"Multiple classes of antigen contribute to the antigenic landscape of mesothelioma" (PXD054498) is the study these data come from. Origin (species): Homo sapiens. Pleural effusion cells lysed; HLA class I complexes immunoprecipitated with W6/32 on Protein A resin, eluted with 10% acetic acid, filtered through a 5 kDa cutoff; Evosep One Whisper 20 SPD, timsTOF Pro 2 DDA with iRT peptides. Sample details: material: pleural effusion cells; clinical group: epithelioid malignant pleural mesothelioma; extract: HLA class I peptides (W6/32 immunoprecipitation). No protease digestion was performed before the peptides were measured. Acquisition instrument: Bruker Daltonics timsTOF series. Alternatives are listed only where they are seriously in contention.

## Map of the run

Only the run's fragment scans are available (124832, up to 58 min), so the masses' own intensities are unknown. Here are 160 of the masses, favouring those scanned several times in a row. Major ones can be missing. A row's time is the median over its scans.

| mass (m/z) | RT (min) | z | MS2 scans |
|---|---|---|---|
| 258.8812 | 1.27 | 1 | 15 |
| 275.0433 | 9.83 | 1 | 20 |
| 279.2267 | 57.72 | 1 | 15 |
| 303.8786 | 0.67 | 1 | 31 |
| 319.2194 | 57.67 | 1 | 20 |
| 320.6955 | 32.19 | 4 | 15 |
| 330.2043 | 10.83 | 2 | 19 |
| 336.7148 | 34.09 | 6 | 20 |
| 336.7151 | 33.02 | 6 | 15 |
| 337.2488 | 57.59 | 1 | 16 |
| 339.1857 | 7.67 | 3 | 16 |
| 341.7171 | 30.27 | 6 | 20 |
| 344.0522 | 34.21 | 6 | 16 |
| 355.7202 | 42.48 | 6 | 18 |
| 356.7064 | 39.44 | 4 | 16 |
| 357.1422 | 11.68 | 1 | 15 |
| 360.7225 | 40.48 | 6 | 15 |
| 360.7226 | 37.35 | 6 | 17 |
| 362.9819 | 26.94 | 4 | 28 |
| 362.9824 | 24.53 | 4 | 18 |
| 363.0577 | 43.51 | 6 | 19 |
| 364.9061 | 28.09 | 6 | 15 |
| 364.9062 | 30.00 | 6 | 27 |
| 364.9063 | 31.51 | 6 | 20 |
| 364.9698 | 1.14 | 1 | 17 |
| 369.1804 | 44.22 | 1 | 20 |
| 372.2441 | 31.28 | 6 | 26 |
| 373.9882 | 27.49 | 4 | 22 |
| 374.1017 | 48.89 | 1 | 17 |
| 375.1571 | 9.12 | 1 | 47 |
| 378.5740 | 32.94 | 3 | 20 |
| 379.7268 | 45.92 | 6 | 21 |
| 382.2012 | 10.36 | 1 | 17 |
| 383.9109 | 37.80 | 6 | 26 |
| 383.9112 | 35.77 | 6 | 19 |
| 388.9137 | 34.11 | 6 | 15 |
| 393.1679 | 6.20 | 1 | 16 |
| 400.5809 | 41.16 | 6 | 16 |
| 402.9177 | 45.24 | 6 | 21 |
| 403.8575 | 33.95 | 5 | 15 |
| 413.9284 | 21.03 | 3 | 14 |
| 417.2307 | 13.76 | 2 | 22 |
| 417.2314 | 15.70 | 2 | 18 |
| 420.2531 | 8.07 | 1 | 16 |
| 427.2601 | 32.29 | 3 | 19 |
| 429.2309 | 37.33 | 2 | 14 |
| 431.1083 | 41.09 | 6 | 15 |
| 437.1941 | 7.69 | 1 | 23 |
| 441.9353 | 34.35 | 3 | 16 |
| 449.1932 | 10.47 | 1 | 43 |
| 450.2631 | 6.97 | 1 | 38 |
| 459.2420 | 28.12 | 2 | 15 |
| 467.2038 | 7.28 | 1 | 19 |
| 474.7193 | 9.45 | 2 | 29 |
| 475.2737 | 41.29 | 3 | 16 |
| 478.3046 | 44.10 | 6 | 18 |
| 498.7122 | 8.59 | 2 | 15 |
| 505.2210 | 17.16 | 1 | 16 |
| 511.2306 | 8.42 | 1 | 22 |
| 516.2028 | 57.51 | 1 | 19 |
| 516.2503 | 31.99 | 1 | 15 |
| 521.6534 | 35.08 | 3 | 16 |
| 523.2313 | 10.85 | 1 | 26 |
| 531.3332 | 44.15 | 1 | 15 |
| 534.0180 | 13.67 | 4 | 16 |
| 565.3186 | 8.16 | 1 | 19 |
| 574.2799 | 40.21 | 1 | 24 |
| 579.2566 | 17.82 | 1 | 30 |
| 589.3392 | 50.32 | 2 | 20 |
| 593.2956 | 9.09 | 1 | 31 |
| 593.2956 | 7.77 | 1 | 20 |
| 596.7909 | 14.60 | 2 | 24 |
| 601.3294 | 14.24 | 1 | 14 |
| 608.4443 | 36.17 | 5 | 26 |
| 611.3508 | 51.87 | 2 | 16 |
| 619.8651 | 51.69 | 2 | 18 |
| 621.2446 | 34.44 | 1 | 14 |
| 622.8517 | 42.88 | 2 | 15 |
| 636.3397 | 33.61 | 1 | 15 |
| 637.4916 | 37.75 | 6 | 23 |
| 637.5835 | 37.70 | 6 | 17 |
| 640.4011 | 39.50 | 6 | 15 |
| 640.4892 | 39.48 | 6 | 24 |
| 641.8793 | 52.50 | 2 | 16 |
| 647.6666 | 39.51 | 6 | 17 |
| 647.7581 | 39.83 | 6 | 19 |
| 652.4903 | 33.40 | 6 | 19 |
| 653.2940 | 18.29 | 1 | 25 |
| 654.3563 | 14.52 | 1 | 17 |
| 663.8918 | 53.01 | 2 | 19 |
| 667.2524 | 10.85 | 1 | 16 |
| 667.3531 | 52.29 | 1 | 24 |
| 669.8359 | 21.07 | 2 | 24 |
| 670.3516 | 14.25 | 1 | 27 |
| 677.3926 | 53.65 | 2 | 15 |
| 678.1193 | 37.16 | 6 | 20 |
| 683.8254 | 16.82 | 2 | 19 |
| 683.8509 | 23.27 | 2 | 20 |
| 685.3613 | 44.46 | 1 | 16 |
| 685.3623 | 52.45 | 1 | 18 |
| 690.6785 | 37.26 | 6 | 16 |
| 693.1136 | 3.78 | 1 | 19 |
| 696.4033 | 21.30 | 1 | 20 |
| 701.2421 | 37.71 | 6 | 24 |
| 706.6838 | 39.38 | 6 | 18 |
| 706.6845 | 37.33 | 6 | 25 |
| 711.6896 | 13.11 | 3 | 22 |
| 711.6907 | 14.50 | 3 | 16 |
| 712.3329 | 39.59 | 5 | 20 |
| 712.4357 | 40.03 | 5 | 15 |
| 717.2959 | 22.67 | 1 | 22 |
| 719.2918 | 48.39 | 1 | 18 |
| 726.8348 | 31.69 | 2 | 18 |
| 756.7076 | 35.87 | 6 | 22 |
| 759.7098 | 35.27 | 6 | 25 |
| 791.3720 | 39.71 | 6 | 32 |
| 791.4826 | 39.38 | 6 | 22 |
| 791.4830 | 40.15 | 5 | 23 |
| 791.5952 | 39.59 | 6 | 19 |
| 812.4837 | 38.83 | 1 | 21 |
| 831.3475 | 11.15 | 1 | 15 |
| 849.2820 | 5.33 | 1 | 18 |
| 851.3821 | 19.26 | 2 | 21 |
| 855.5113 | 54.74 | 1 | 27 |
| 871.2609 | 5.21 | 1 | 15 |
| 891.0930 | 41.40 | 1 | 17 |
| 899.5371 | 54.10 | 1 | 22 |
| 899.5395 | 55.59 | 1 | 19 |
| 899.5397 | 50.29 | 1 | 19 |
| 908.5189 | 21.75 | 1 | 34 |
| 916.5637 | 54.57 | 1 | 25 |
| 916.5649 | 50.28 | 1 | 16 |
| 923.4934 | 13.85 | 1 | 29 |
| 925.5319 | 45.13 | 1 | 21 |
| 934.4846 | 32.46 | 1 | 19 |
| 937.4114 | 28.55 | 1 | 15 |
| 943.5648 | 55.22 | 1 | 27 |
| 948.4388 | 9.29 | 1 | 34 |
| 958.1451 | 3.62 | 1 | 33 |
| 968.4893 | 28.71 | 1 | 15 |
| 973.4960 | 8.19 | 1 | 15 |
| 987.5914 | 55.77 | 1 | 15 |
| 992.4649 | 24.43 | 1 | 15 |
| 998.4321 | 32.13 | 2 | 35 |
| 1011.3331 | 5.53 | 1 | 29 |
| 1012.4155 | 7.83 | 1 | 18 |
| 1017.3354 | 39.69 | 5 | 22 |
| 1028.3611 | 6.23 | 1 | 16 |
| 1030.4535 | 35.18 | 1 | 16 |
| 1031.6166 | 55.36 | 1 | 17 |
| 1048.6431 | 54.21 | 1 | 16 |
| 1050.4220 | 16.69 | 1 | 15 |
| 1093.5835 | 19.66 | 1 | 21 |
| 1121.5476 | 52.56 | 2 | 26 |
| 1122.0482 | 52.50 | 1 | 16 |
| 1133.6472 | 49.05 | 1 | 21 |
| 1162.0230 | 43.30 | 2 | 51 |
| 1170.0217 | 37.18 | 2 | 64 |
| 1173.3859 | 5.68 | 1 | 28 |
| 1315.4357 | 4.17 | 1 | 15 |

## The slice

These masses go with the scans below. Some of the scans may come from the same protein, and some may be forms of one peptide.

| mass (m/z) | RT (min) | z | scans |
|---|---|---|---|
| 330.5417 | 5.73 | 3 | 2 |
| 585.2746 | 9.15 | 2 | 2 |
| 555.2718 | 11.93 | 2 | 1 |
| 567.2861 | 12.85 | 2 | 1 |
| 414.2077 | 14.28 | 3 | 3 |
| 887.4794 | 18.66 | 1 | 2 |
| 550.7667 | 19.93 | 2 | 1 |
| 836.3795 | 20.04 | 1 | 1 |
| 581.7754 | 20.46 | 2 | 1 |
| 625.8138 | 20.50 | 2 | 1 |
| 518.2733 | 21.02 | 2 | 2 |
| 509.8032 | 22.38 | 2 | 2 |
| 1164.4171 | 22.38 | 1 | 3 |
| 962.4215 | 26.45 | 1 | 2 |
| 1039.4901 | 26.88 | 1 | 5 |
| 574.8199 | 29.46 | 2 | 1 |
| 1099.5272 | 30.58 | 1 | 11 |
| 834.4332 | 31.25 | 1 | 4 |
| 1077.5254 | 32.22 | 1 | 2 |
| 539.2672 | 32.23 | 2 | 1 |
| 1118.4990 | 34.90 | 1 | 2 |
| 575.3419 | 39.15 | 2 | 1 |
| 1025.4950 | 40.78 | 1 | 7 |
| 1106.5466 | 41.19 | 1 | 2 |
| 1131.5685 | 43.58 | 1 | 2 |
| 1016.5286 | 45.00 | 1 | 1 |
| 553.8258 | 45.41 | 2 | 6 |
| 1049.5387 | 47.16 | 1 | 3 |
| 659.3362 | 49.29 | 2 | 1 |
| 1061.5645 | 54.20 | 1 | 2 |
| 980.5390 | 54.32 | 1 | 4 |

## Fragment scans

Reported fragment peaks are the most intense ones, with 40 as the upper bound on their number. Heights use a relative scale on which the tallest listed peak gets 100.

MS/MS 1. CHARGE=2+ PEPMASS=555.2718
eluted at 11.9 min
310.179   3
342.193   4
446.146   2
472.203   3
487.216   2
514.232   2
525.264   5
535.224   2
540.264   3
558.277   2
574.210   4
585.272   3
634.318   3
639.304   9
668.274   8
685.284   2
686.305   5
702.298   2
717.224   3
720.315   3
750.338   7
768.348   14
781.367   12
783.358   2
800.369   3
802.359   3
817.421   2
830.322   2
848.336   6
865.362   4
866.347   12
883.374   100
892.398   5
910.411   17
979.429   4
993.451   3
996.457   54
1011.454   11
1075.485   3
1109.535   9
Ranking:
#1 ILDENSQKY - 0.99
Assigned peaks: {"310.179": "y2", "446.146": "int DENS", "472.203": "int LDEN", "525.264": "y4", "639.304": "y5", "750.338": "y6-H2O", "768.348": "y6", "783.358": "b7-NH3", "800.369": "b7", "865.362": "y7-H2O", "866.347": "y7-NH3", "883.374": "y7", "979.429": "y8-NH3", "996.457": "y8", "1109.535": "precursor"}
Further peaks fit a co-eluting peptide: VTEIDQDKY, 2+, precursor 555.76. Ions: b5 558.277, y6 781.367, y7 910.411, y8 1011.454

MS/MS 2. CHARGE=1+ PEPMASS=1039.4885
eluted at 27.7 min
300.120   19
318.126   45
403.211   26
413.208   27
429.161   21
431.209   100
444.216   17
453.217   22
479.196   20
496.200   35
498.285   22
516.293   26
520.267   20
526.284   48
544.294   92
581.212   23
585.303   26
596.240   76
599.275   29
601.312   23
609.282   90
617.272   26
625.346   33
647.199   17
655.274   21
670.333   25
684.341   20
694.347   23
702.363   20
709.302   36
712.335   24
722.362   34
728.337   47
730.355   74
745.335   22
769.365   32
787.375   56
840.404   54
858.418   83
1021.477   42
Ranking:
#1 TSELLGEGAY - 0.99
Assigned peaks: {"318.126": "b3", "403.211": "a4", "431.209": "b4", "496.200": "y5", "516.293": "a5", "526.284": "b5-H2O", "544.294": "b5", "601.312": "b6", "609.282": "y6", "702.363": "a7", "722.362": "y7", "730.355": "b7", "769.365": "b8-H2O", "787.375": "b8", "840.404": "b9-H2O", "858.418": "b9", "1021.477": "precursor-H2O"}

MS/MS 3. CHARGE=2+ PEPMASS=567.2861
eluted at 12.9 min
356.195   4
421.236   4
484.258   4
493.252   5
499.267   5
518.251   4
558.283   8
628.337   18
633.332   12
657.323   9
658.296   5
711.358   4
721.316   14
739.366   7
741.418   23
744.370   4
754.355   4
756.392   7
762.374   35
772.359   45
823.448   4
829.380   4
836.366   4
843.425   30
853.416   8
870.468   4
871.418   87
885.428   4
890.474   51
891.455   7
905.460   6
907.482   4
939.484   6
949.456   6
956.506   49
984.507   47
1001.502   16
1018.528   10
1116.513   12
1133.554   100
Ranking:
#1 DQKERDVIM - 0.99
Assigned peaks: {"558.283": "precursor-H2O 2+", "633.332": "y5", "657.323": "b5", "744.370": "y6-H2O", "754.355": "b6-H2O", "762.374": "y6", "772.359": "b6", "843.425": "a7", "853.416": "b7-H2O", "871.418": "b7", "890.474": "y7", "956.506": "a8", "984.507": "b8", "1001.502": "y8-NH3", "1018.528": "y8", "1133.554": "precursor"}

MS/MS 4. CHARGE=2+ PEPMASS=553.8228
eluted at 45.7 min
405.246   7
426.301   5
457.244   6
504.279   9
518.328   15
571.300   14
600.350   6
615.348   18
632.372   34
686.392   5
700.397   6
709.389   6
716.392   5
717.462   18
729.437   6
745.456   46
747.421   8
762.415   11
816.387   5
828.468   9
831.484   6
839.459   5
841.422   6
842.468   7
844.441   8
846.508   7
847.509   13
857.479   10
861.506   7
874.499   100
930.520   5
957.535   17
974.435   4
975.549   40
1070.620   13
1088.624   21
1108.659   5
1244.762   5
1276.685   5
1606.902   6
Ranking:
#1 KYLINLETL - 0.95
Assigned peaks: {"405.246": "b3", "504.279": "int YLIN", "518.328": "b4", "571.300": "y5-H2O", "615.348": "b5-NH3", "632.372": "b5", "717.462": "a6", "745.456": "b6", "846.508": "a7", "857.479": "b7-NH3", "874.499": "b7", "957.535": "b8-H2O", "975.549": "b8"}

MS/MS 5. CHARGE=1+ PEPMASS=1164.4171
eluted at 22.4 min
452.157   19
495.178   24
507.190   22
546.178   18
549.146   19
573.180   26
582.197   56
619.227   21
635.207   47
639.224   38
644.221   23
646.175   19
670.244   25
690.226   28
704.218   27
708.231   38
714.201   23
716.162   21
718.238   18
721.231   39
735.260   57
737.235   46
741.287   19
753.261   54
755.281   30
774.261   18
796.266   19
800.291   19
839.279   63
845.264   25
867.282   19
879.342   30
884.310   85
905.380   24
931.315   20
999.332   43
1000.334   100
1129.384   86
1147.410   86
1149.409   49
Ranking:
#1 YSDESGNMDF - 0.99
Assigned peaks: {"495.178": "b4", "582.197": "b5", "639.224": "b6", "670.244": "y6", "735.260": "b7-H2O", "753.261": "b7", "867.282": "b8-NH3", "884.310": "b8", "999.332": "b9", "1147.410": "precursor-NH3"}

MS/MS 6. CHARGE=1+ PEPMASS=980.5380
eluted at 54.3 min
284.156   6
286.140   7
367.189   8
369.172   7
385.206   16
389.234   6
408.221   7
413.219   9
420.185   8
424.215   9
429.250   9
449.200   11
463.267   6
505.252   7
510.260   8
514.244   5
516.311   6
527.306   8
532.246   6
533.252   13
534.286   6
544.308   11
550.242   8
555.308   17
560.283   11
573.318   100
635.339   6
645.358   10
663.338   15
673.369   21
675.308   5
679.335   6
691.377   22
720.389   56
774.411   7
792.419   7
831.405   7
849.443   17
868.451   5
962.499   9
Ranking:
#1 IFFPSVTGI - 0.99
Assigned peaks: {"284.156": "int PSV", "385.206": "int PSVT", "389.234": "y4", "408.221": "b3", "555.308": "y6-H2O", "573.318": "y6", "673.369": "b6-H2O", "691.377": "b6", "720.389": "y7", "774.411": "b7-H2O", "792.419": "b7", "849.443": "b8"}

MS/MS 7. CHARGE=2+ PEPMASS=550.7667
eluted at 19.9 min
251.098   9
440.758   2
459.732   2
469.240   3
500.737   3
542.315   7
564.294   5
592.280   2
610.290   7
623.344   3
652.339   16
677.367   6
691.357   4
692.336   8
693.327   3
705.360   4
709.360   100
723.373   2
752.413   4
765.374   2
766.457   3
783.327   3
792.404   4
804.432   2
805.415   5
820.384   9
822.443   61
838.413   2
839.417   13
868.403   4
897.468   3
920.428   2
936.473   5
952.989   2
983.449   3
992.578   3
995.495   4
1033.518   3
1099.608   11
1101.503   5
Ranking:
#1 DYLGSRQYV - 0.99
Assigned peaks: {"251.098": "a2", "652.339": "y5", "691.357": "y6-H2O", "692.336": "b6", "709.360": "y6", "792.404": "a7", "804.432": "y7-H2O", "805.415": "y7-NH3", "820.384": "b7", "822.443": "y7", "983.449": "b8"}

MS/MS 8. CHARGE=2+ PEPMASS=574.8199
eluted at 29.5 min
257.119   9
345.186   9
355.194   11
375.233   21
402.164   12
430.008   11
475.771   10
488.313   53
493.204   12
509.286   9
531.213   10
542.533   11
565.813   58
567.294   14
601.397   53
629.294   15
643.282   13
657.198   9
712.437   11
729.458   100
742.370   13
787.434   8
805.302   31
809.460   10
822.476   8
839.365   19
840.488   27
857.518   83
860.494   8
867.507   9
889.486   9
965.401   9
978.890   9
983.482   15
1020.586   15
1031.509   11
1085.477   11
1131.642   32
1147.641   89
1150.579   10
Ranking:
#1 QYQQIISRL - 0.99
Assigned peaks: {"257.119": "int QQ", "375.233": "y3", "402.164": "b3-H2O", "488.313": "y4", "509.286": "b8 2+", "531.213": "b4-NH3", "565.813": "precursor-H2O 2+", "601.397": "y5", "712.437": "y6-NH3", "729.458": "y6", "840.488": "y7-NH3", "857.518": "y7", "1020.586": "y8"}

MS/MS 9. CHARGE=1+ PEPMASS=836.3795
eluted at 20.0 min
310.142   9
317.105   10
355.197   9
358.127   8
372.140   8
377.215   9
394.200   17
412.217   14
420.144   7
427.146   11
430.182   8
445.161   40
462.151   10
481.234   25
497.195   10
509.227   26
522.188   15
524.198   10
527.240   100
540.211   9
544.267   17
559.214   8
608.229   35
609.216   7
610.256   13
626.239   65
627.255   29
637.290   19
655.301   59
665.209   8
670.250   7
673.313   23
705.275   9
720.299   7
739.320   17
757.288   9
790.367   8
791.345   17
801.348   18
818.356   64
Ranking:
#1 PLSGGDQY - 0.99
Assigned peaks: {"310.142": "y2", "317.105": "int SGGD", "355.197": "b4", "394.200": "b5-H2O", "412.217": "b5", "509.227": "b6-H2O", "522.188": "y5-NH3", "527.240": "b6", "608.229": "y6-H2O", "609.216": "y6-NH3", "626.239": "y6", "637.290": "b7-H2O", "655.301": "b7", "739.320": "y7", "818.356": "precursor-H2O"}

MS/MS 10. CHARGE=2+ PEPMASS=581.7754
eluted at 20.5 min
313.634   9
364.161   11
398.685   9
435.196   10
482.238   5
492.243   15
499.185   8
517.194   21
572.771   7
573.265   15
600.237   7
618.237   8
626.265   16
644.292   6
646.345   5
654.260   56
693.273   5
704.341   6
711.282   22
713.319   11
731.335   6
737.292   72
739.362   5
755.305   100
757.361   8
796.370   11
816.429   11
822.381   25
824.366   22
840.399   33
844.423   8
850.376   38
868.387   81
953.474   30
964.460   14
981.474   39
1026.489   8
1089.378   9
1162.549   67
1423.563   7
Ranking:
#1 HSEYHTLLY - 0.99
Assigned peaks: {"482.238": "b8-H2O 2+", "499.185": "b4-H2O", "517.194": "b4", "572.771": "precursor-H2O 2+", "573.265": "precursor-NH3 2+", "626.265": "a5", "646.345": "y5", "654.260": "b5", "737.292": "b6-H2O", "755.305": "b6", "840.399": "a7", "850.376": "b7-H2O", "868.387": "b7", "953.474": "a8", "981.474": "b8", "1162.549": "precursor"}

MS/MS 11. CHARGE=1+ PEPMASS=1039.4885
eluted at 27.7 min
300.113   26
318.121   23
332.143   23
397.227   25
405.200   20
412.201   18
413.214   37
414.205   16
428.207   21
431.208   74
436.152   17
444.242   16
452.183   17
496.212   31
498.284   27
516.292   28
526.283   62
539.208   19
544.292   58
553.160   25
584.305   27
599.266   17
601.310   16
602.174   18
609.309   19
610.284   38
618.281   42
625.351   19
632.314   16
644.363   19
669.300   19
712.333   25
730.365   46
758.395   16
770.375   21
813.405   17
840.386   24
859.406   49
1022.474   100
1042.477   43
The same precursor as scan 2 and at about the same time. Recurring here: scan 2's b3, b4, b5, b6, b7 and y5.
Ranking:
#1 TSELLGEGAY - 0.99
Assigned peaks: {"318.121": "b3", "431.208": "b4", "496.212": "y5", "516.292": "a5", "526.283": "b5-H2O", "544.292": "b5", "601.310": "b6", "609.309": "y6", "712.333": "b7-H2O", "730.365": "b7", "840.386": "b9-H2O", "1022.474": "precursor-NH3"}

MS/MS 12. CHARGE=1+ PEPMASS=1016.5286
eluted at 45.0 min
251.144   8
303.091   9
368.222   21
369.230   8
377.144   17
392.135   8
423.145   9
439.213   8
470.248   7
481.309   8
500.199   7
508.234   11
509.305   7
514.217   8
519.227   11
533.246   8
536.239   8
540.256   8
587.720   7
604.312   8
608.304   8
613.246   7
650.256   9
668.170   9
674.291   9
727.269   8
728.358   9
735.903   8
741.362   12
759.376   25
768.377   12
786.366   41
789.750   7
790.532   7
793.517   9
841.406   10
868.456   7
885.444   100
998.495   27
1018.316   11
Ranking:
#1 SYGDILHVI - 0.99
Assigned peaks: {"251.144": "int LH", "368.222": "y3", "369.230": "y3 isotope", "423.145": "b4", "481.309": "y4", "508.234": "a5", "536.239": "b5", "768.377": "b7-H2O", "786.366": "b7", "885.444": "b8", "998.495": "precursor-H2O"}

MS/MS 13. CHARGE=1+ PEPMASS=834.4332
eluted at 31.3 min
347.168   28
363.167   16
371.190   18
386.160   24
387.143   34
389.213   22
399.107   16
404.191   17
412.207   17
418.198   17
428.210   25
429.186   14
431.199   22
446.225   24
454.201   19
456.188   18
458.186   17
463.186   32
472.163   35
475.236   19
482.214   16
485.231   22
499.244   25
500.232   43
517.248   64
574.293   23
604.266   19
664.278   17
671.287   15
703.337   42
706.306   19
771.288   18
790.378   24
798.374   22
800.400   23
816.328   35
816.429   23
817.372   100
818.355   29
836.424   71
Ranking:
#1 FAVQQEL - 0.65
#2 FAVAGQEL - 0.25
More than one sequence is compatible with the scan.
Assigned peaks for the first candidate: {"371.190": "y3-H2O", "386.160": "int QQE", "389.213": "y3", "428.210": "b4-H2O", "446.225": "b4", "485.231": "int VQQE", "499.244": "y4-H2O", "500.232": "y4-NH3", "517.248": "y4", "574.293": "b5", "703.337": "b6", "816.429": "precursor-H2O", "817.372": "precursor-NH3"}

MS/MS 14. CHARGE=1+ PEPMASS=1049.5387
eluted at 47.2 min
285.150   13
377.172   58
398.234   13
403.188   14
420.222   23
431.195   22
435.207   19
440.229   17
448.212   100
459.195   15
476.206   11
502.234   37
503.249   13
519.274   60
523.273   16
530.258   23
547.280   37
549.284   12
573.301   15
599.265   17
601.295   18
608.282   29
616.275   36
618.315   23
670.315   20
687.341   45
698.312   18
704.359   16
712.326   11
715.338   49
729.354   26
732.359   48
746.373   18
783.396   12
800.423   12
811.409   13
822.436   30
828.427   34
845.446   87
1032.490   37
Ranking:
#1 VYNAVANLW - 0.99
Assigned peaks: {"285.150": "int NAV", "377.172": "b3", "398.234": "int VANL", "420.222": "a4", "431.195": "b4-NH3", "448.212": "b4", "503.249": "y4", "530.258": "b5-NH3", "547.280": "b5", "601.295": "b6-NH3", "618.315": "b6", "704.359": "a7", "715.338": "b7-NH3", "732.359": "b7", "828.427": "b8-NH3", "845.446": "b8", "1032.490": "precursor-NH3"}

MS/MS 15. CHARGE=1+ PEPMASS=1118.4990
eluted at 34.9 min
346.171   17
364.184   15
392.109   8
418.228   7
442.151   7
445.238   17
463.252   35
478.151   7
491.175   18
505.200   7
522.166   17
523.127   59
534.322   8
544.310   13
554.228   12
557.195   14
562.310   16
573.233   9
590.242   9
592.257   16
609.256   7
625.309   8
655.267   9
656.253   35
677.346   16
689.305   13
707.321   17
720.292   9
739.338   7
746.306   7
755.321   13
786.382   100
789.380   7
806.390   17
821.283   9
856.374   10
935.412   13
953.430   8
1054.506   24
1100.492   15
Ranking:
#1 VYTVVDEM(ox)F - 0.99
Assigned peaks: {"364.184": "b3", "392.109": "int DEM(ox)", "442.151": "y3", "445.238": "b4-H2O", "463.252": "b4", "491.175": "int VDEM(ox)", "534.322": "a5", "544.310": "b5-H2O", "557.195": "y4", "562.310": "b5", "592.257": "y5-CH4SO", "656.253": "y5", "677.346": "b6", "755.321": "y6", "806.390": "b7", "856.374": "y7", "935.412": "b8-H2O", "953.430": "b8", "1054.506": "precursor-CH4SO", "1100.492": "precursor-H2O"}

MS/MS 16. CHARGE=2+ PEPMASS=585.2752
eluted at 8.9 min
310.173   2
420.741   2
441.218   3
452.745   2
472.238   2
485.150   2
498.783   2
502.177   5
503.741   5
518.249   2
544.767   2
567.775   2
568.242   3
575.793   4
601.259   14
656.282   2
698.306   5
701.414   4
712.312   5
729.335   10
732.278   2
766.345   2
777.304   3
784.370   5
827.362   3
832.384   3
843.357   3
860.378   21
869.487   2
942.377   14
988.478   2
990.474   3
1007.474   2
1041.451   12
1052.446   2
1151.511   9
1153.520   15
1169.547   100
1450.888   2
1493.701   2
Ranking:
#1 KVDEEQMKY - 0.99
Assigned peaks: {"310.173": "y2", "441.218": "y3", "472.238": "b4", "502.177": "int DEEQ", "601.259": "b5", "698.306": "y5", "712.312": "b6-NH3", "729.335": "b6", "827.362": "y6", "832.384": "a7", "843.357": "b7-NH3", "860.378": "b7", "942.377": "y7", "988.478": "b8", "1041.451": "y8", "1169.547": "precursor"}

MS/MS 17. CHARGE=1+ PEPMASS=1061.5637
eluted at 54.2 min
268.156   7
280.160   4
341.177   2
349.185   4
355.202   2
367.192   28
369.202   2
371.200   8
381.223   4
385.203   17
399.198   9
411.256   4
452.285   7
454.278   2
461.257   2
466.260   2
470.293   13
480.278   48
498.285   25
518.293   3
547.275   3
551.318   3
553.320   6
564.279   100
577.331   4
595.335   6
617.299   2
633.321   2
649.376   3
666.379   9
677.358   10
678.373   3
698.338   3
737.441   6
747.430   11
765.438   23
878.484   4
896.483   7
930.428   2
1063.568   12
Ranking:
#1 SPVTIPAVMF - 0.99
Assigned peaks: {"385.203": "b4", "399.198": "int PAVM", "411.256": "int PVTI", "470.293": "a5", "480.278": "b5-H2O", "498.285": "b5", "564.279": "y5", "577.331": "b6-H2O", "595.335": "b6", "666.379": "b7", "677.358": "y6", "678.373": "y6 isotope", "737.441": "a8", "747.430": "b8-H2O", "765.438": "b8", "896.483": "b9"}

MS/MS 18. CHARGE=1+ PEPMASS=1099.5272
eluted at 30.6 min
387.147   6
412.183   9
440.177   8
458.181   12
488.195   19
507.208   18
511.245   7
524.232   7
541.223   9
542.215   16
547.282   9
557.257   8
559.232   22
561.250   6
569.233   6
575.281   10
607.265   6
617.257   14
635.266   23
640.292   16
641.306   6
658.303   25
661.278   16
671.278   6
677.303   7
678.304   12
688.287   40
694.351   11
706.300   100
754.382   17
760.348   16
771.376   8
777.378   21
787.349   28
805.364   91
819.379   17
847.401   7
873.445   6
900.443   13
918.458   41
Ranking:
#1 FTEEQAVLY - 0.99
Assigned peaks: {"387.147": "int EEQ", "458.181": "int EEQA", "488.195": "int TEEQ", "507.208": "b4", "607.265": "a5", "617.257": "b5-H2O", "635.266": "b5", "678.304": "a6", "688.287": "b6-H2O", "706.300": "b6", "777.378": "a7", "787.349": "b7-H2O", "805.364": "b7", "900.443": "b8-H2O", "918.458": "b8"}

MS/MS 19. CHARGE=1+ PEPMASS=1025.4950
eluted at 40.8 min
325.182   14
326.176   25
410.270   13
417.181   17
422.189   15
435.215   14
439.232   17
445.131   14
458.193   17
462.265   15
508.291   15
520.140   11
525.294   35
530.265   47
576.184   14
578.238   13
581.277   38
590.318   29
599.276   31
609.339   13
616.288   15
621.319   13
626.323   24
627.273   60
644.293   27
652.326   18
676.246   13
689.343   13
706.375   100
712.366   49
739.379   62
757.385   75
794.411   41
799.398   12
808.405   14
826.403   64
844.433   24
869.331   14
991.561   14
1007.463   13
Ranking:
#1 MTSPLNLSY - 0.99
Assigned peaks: {"325.182": "int PLN", "417.181": "b4", "530.265": "b5", "609.339": "y5", "627.273": "b6-NH3", "644.293": "b6", "689.343": "y6-NH3", "706.375": "y6", "739.379": "b7-H2O", "757.385": "b7", "826.403": "b8-H2O", "844.433": "b8", "1007.463": "precursor-H2O"}

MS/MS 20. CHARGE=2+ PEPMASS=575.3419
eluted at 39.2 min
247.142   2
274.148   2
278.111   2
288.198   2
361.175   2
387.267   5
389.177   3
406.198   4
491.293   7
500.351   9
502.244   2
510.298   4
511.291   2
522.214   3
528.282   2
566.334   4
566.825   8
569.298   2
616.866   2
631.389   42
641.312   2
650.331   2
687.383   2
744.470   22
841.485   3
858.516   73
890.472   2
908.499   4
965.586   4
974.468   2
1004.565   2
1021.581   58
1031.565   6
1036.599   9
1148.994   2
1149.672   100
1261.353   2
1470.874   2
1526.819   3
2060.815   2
Ranking:
#1 KYNIMLVRL - 0.99
Assigned peaks: {"274.148": "b2-H2O", "278.111": "int YN", "288.198": "y2", "387.267": "y3", "389.177": "b3-NH3", "406.198": "b3", "500.351": "y4", "511.291": "y8 2+", "566.334": "precursor-H2O 2+", "566.825": "precursor-NH3 2+", "631.389": "y5", "650.331": "b5", "744.470": "y6", "841.485": "y7-NH3", "858.516": "y7", "1004.565": "y8-NH3", "1021.581": "y8", "1149.672": "precursor"}

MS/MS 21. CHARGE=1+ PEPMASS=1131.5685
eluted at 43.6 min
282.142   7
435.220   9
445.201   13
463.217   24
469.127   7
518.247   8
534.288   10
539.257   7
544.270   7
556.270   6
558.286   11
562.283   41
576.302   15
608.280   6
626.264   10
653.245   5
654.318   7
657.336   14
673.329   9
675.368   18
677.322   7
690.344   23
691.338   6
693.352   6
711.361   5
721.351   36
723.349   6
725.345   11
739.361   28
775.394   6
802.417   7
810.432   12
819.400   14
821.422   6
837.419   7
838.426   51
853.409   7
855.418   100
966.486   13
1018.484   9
Ranking:
#1 IYPTTYVQF - 0.99
Assigned peaks: {"463.217": "int YPTT", "539.257": "y4-NH3", "556.270": "y4", "558.286": "b5-H2O", "562.283": "int PTTYV", "576.302": "b5", "690.344": "int PTTYVQ", "691.338": "int PTTYVQ isotope", "711.361": "a6", "721.351": "b6-H2O", "739.361": "b6", "810.432": "a7", "837.419": "y7-H2O", "838.426": "b7", "855.418": "y7", "966.486": "b8", "1018.484": "y8"}

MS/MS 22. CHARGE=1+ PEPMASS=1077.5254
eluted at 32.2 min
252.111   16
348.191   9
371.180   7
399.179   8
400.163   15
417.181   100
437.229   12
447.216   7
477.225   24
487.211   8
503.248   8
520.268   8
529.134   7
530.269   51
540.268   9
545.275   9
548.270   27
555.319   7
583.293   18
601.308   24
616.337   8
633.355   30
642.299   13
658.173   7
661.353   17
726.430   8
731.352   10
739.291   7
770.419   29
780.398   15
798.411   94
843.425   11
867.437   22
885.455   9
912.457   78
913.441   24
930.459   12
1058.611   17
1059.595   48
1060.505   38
Ranking:
#1 AYLEAIHNF - 0.99
Assigned peaks: {"252.111": "int HN", "348.191": "b3", "399.179": "y3-H2O", "417.181": "y3", "477.225": "int YLEA", "520.268": "a5", "530.269": "y4", "548.270": "b5", "601.308": "y5", "633.355": "a6", "661.353": "b6", "770.419": "a7", "780.398": "b7-H2O", "798.411": "b7", "843.425": "y7", "912.457": "b8", "1060.505": "precursor-NH3"}

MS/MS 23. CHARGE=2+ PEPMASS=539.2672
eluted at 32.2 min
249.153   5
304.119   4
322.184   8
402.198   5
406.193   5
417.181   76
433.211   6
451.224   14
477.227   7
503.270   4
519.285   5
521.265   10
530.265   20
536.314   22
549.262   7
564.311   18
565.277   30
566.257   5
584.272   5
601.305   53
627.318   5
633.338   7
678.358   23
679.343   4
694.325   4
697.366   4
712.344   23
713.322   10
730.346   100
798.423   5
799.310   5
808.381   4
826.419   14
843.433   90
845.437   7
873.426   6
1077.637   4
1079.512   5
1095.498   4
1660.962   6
Same neutral mass as scan 22, in a different charge state and at about the same time. Recurring here: that scan's b7, y3, y4, y5 and y7.
Ranking:
#1 AYLEAIHNF - 0.99
Assigned peaks: {"322.184": "int AIH", "406.193": "int YLE", "417.181": "y3", "451.224": "int EAIH", "477.227": "b4", "530.265": "y4", "584.272": "y5-NH3", "601.305": "y5", "712.344": "y6-H2O", "713.322": "y6-NH3", "730.346": "y6", "798.423": "b7", "826.419": "y7-NH3", "843.433": "y7"}

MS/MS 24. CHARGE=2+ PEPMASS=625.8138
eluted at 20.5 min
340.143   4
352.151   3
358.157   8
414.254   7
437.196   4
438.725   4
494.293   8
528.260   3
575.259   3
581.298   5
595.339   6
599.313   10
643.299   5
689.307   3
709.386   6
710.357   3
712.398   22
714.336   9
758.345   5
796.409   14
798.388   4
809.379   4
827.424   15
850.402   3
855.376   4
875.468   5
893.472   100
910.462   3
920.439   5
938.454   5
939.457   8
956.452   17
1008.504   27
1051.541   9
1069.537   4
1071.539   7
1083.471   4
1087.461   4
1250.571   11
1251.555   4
Ranking:
#1 ELDPSNTKALY - 0.99
Assigned peaks: {"340.143": "b3-H2O", "358.157": "b3", "437.196": "b4-H2O", "438.725": "y8-NH3 2+", "494.293": "y4", "595.339": "y5", "599.313": "int PSNTKA", "709.386": "y6", "796.409": "y7", "875.468": "y8-H2O", "893.472": "y8", "938.454": "b9-H2O", "939.457": "b9-NH3", "956.452": "b9", "1008.504": "y9", "1051.541": "b10-H2O", "1069.537": "b10"}

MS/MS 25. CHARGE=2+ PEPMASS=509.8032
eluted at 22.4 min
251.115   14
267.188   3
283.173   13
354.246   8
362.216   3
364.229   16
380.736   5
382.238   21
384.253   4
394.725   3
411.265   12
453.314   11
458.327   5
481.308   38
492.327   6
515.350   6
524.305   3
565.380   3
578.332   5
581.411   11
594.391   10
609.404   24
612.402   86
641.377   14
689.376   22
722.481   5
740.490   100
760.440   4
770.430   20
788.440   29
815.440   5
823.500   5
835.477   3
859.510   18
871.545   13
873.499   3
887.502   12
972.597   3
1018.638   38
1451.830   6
Ranking:
#1 FMKPGKVVL - 0.99
Assigned peaks: {"251.115": "a2", "283.173": "int KPG", "382.238": "int PGKV", "384.253": "int GKVV", "394.725": "b7 2+", "411.265": "int KPGK", "458.327": "y4", "481.308": "int PGKVV", "515.350": "y5", "612.402": "y6", "689.376": "b6", "740.490": "y7", "760.440": "a7", "770.430": "b7-H2O", "788.440": "b7", "859.510": "a8", "871.545": "y8", "887.502": "b8"}

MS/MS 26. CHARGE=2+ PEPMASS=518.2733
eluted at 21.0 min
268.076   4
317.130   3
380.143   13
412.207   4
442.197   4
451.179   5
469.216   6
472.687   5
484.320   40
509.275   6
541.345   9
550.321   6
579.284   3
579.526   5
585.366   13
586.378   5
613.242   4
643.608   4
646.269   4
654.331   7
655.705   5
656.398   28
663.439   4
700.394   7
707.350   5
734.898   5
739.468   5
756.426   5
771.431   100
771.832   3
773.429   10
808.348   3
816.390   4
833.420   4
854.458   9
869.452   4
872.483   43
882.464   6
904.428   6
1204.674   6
Ranking:
#1 YTDATPLRV - 0.95
Assigned peaks: {"380.143": "b3", "451.179": "b4", "484.320": "y4", "585.366": "y5", "586.378": "y5 isotope", "656.398": "y6", "771.431": "y7", "854.458": "y8-H2O", "872.483": "y8"}

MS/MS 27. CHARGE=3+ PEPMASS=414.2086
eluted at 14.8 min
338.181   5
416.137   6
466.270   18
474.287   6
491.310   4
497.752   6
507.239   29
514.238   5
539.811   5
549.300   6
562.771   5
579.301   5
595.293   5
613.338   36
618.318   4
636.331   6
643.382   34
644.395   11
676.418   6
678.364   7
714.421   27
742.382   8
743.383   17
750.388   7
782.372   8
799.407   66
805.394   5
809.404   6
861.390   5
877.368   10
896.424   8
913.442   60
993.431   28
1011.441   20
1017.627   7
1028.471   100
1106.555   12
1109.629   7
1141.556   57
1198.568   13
Ranking:
#1 VLDNGEFKRY - 0.99
Assigned peaks: {"338.181": "y2", "416.137": "int DNGE", "466.270": "y3", "562.771": "y9-NH3 2+", "613.338": "y4", "742.382": "y5", "782.372": "y6-NH3", "799.407": "y6", "896.424": "y7-NH3", "913.442": "y7", "1011.441": "y8-NH3", "1028.471": "y8", "1141.556": "y9"}

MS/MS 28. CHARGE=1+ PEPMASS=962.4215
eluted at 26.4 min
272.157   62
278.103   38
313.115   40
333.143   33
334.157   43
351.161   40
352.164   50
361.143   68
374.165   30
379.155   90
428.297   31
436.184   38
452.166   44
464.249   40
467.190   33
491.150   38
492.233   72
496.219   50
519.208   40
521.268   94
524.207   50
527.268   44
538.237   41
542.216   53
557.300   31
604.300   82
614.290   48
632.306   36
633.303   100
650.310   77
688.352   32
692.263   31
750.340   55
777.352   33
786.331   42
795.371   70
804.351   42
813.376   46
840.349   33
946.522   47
Ranking:
#1 SAIYGGTYM - 0.99
Assigned peaks: {"272.157": "b3", "313.115": "y2", "379.155": "int YGGT", "464.249": "a5", "492.233": "b5", "632.306": "b7-H2O", "650.310": "b7", "786.331": "y7-H2O", "795.371": "b8-H2O", "804.351": "y7", "813.376": "b8"}

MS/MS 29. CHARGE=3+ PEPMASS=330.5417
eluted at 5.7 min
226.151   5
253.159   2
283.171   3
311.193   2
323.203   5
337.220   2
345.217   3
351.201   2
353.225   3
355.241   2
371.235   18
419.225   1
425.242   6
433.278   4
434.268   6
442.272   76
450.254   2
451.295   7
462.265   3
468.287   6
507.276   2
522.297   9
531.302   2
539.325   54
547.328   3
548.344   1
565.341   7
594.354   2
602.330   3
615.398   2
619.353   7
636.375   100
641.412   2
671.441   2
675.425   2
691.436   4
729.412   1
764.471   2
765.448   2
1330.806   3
Ranking:
#1 KPKPPPVRA - 0.99
Assigned peaks: {"226.151": "b2", "323.203": "b6 2+", "337.220": "b3-NH3", "345.217": "y3", "353.225": "int PVR", "425.242": "y4-NH3", "433.278": "b4-H2O", "434.268": "b4-NH3", "442.272": "y4", "451.295": "b4", "522.297": "y5-NH3", "539.325": "y5", "547.328": "int PPPVR", "548.344": "b5", "619.353": "y6-NH3", "636.375": "y6", "764.471": "y7"}

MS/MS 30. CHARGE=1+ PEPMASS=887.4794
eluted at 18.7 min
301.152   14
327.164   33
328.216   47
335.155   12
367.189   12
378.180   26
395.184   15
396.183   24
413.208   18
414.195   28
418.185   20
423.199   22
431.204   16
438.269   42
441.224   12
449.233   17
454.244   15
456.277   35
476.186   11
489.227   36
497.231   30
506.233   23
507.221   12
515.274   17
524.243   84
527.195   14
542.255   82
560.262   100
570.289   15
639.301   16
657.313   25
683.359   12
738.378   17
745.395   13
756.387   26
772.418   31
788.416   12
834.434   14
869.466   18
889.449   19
Ranking:
#1 AATTSQPVL - 0.95
Assigned peaks: {"327.164": "b4-H2O", "328.216": "y3", "414.195": "b5-H2O", "418.185": "int TTSQ", "438.269": "y4-H2O", "456.277": "y4", "542.255": "b6-H2O", "560.262": "b6", "639.301": "b7-H2O", "657.313": "b7", "738.378": "b8-H2O", "745.395": "y7", "756.387": "b8", "869.466": "precursor-H2O"}

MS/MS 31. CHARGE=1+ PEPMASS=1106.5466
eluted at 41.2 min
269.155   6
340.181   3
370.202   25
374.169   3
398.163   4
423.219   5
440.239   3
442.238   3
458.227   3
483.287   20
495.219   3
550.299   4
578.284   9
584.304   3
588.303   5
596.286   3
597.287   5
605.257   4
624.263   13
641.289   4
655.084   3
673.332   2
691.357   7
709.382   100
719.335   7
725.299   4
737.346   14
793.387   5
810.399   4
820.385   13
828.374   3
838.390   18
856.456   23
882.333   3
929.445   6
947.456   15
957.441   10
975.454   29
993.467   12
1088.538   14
Ranking:
#1 SYFPEITHI - 0.99
Assigned peaks: {"269.155": "y2", "340.181": "int PEI", "370.202": "y3", "374.169": "int FPE", "398.163": "b3", "483.287": "y4", "495.219": "b4", "578.284": "int PEITH", "624.263": "b5", "691.357": "y6-H2O", "709.382": "y6", "719.335": "b6-H2O", "737.346": "b6", "810.399": "a7", "820.385": "b7-H2O", "838.390": "b7", "856.456": "y7", "947.456": "a8", "957.441": "b8-H2O", "975.454": "b8", "1088.538": "precursor-H2O"}

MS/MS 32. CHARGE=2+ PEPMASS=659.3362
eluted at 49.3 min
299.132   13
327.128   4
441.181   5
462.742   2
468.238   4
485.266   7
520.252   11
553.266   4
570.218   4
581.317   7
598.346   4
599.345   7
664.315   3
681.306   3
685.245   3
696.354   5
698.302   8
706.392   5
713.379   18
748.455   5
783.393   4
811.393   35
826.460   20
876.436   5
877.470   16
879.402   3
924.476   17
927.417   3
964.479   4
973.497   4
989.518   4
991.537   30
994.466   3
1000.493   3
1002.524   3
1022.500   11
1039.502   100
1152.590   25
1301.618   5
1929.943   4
Ranking:
#1 YYNEKLIDIF - 0.99
Assigned peaks: {"299.132": "a2", "327.128": "b2", "441.181": "b3", "462.742": "b7 2+", "485.266": "int NEKL", "520.252": "b8 2+", "570.218": "b4", "698.302": "b5", "748.455": "y6", "783.393": "a6", "811.393": "b6", "924.476": "b7", "991.537": "y8", "1022.500": "b8-NH3", "1039.502": "b8", "1152.590": "b9"}

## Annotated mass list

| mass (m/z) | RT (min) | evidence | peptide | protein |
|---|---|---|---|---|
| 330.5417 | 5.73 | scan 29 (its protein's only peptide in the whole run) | KPKPPPVRA | CAPN7 (rests on one peptide) |
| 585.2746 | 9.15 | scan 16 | KVDEEQMKY | XRCC5 |
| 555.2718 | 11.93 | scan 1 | ILDENSQKY | DOCK4 |
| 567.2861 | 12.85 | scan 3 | DQKERDVIM | EIF4A1 (or a close relative) |
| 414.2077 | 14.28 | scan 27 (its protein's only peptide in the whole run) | VLDNGEFKRY | ADAM28 (rests on one peptide) |
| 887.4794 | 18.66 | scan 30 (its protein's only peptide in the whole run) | AATTSQPVL | BCR (rests on one peptide) |
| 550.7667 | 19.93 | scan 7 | DYLGSRQYV | JAK1 |
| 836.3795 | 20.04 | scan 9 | PLSGGDQY | XRCC5 |
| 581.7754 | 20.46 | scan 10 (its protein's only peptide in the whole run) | HSEYHTLLY | HDAC5 (rests on one peptide) |
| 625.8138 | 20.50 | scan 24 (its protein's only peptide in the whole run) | ELDPSNTKALY | PPID (rests on one peptide) |
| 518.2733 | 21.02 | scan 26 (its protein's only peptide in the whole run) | YTDATPLRV | DDX51 (rests on one peptide) |
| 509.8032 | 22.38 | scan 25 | FMKPGKVVL | RPL27 |
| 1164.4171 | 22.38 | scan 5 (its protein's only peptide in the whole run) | YSDESGNMDF | CAPNS1 (rests on one peptide) |
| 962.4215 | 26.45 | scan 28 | SAIYGGTYM | GDI2 (or a close relative) |
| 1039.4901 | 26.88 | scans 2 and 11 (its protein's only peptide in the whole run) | TSELLGEGAY | MKNK1 (rests on one peptide) |
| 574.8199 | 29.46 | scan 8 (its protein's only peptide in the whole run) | QYQQIISRL | PPP1R13L (rests on one peptide) |
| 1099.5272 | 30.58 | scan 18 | FTEEQAVLY | SRP68 |
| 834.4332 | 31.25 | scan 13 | FAVQQEL (uncertain) | - |
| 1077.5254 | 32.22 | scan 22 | AYLEAIHNF | AP2S1 |
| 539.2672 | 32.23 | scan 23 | AYLEAIHNF | AP2S1 |
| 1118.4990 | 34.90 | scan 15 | VYTVVDEM(ox)F | AP2S1 |
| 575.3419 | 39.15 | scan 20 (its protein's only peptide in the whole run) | KYNIMLVRL | CCT8 (rests on one peptide) |
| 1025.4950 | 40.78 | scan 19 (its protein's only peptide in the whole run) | MTSPLNLSY | NFKBIZ (rests on one peptide) |
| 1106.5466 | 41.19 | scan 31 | SYFPEITHI | JAK1 |
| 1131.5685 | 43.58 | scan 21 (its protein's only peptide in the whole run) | IYPTTYVQF | MYADM (rests on one peptide) |
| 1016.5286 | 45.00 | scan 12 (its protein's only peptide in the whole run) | SYGDILHVI | DLG3 (rests on one peptide) |
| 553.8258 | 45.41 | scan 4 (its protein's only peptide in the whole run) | KYLINLETL | JAK2 (rests on one peptide) |
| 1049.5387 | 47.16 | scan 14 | VYNAVANLW | SMPDL3A |
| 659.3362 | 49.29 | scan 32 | YYNEKLIDIF | SMPDL3A |
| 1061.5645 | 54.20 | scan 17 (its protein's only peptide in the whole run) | SPVTIPAVMF | PTGER4 (rests on one peptide) |
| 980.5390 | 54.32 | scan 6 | IFFPSVTGI | SLC12A6 (or a close relative) |

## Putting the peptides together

- Scans 7 and 31: 2 peptides of Tyrosine-protein kinase JAK1 (JAK1, P23458). These scans cover residues 367-375 and 992-1000 of its 1154 residues.
- Scans 9 and 16: 2 peptides of X-ray repair cross-complementing protein 5 (XRCC5, P13010). These scans cover residues 67-74 and 325-333 of its 732 residues.
- Scans 14 and 32: 2 peptides of Cyclic GMP-AMP phosphodiesterase SMPDL3A (SMPDL3A, Q92484). These scans cover residues 167-175 and 270-279 of its 453 residues.
- Scans 15, 22 and 23: 2 peptides of AP-2 complex subunit sigma (AP2S1, P53680). These scans cover residues 79-87 and 110-118 of its 142 residues.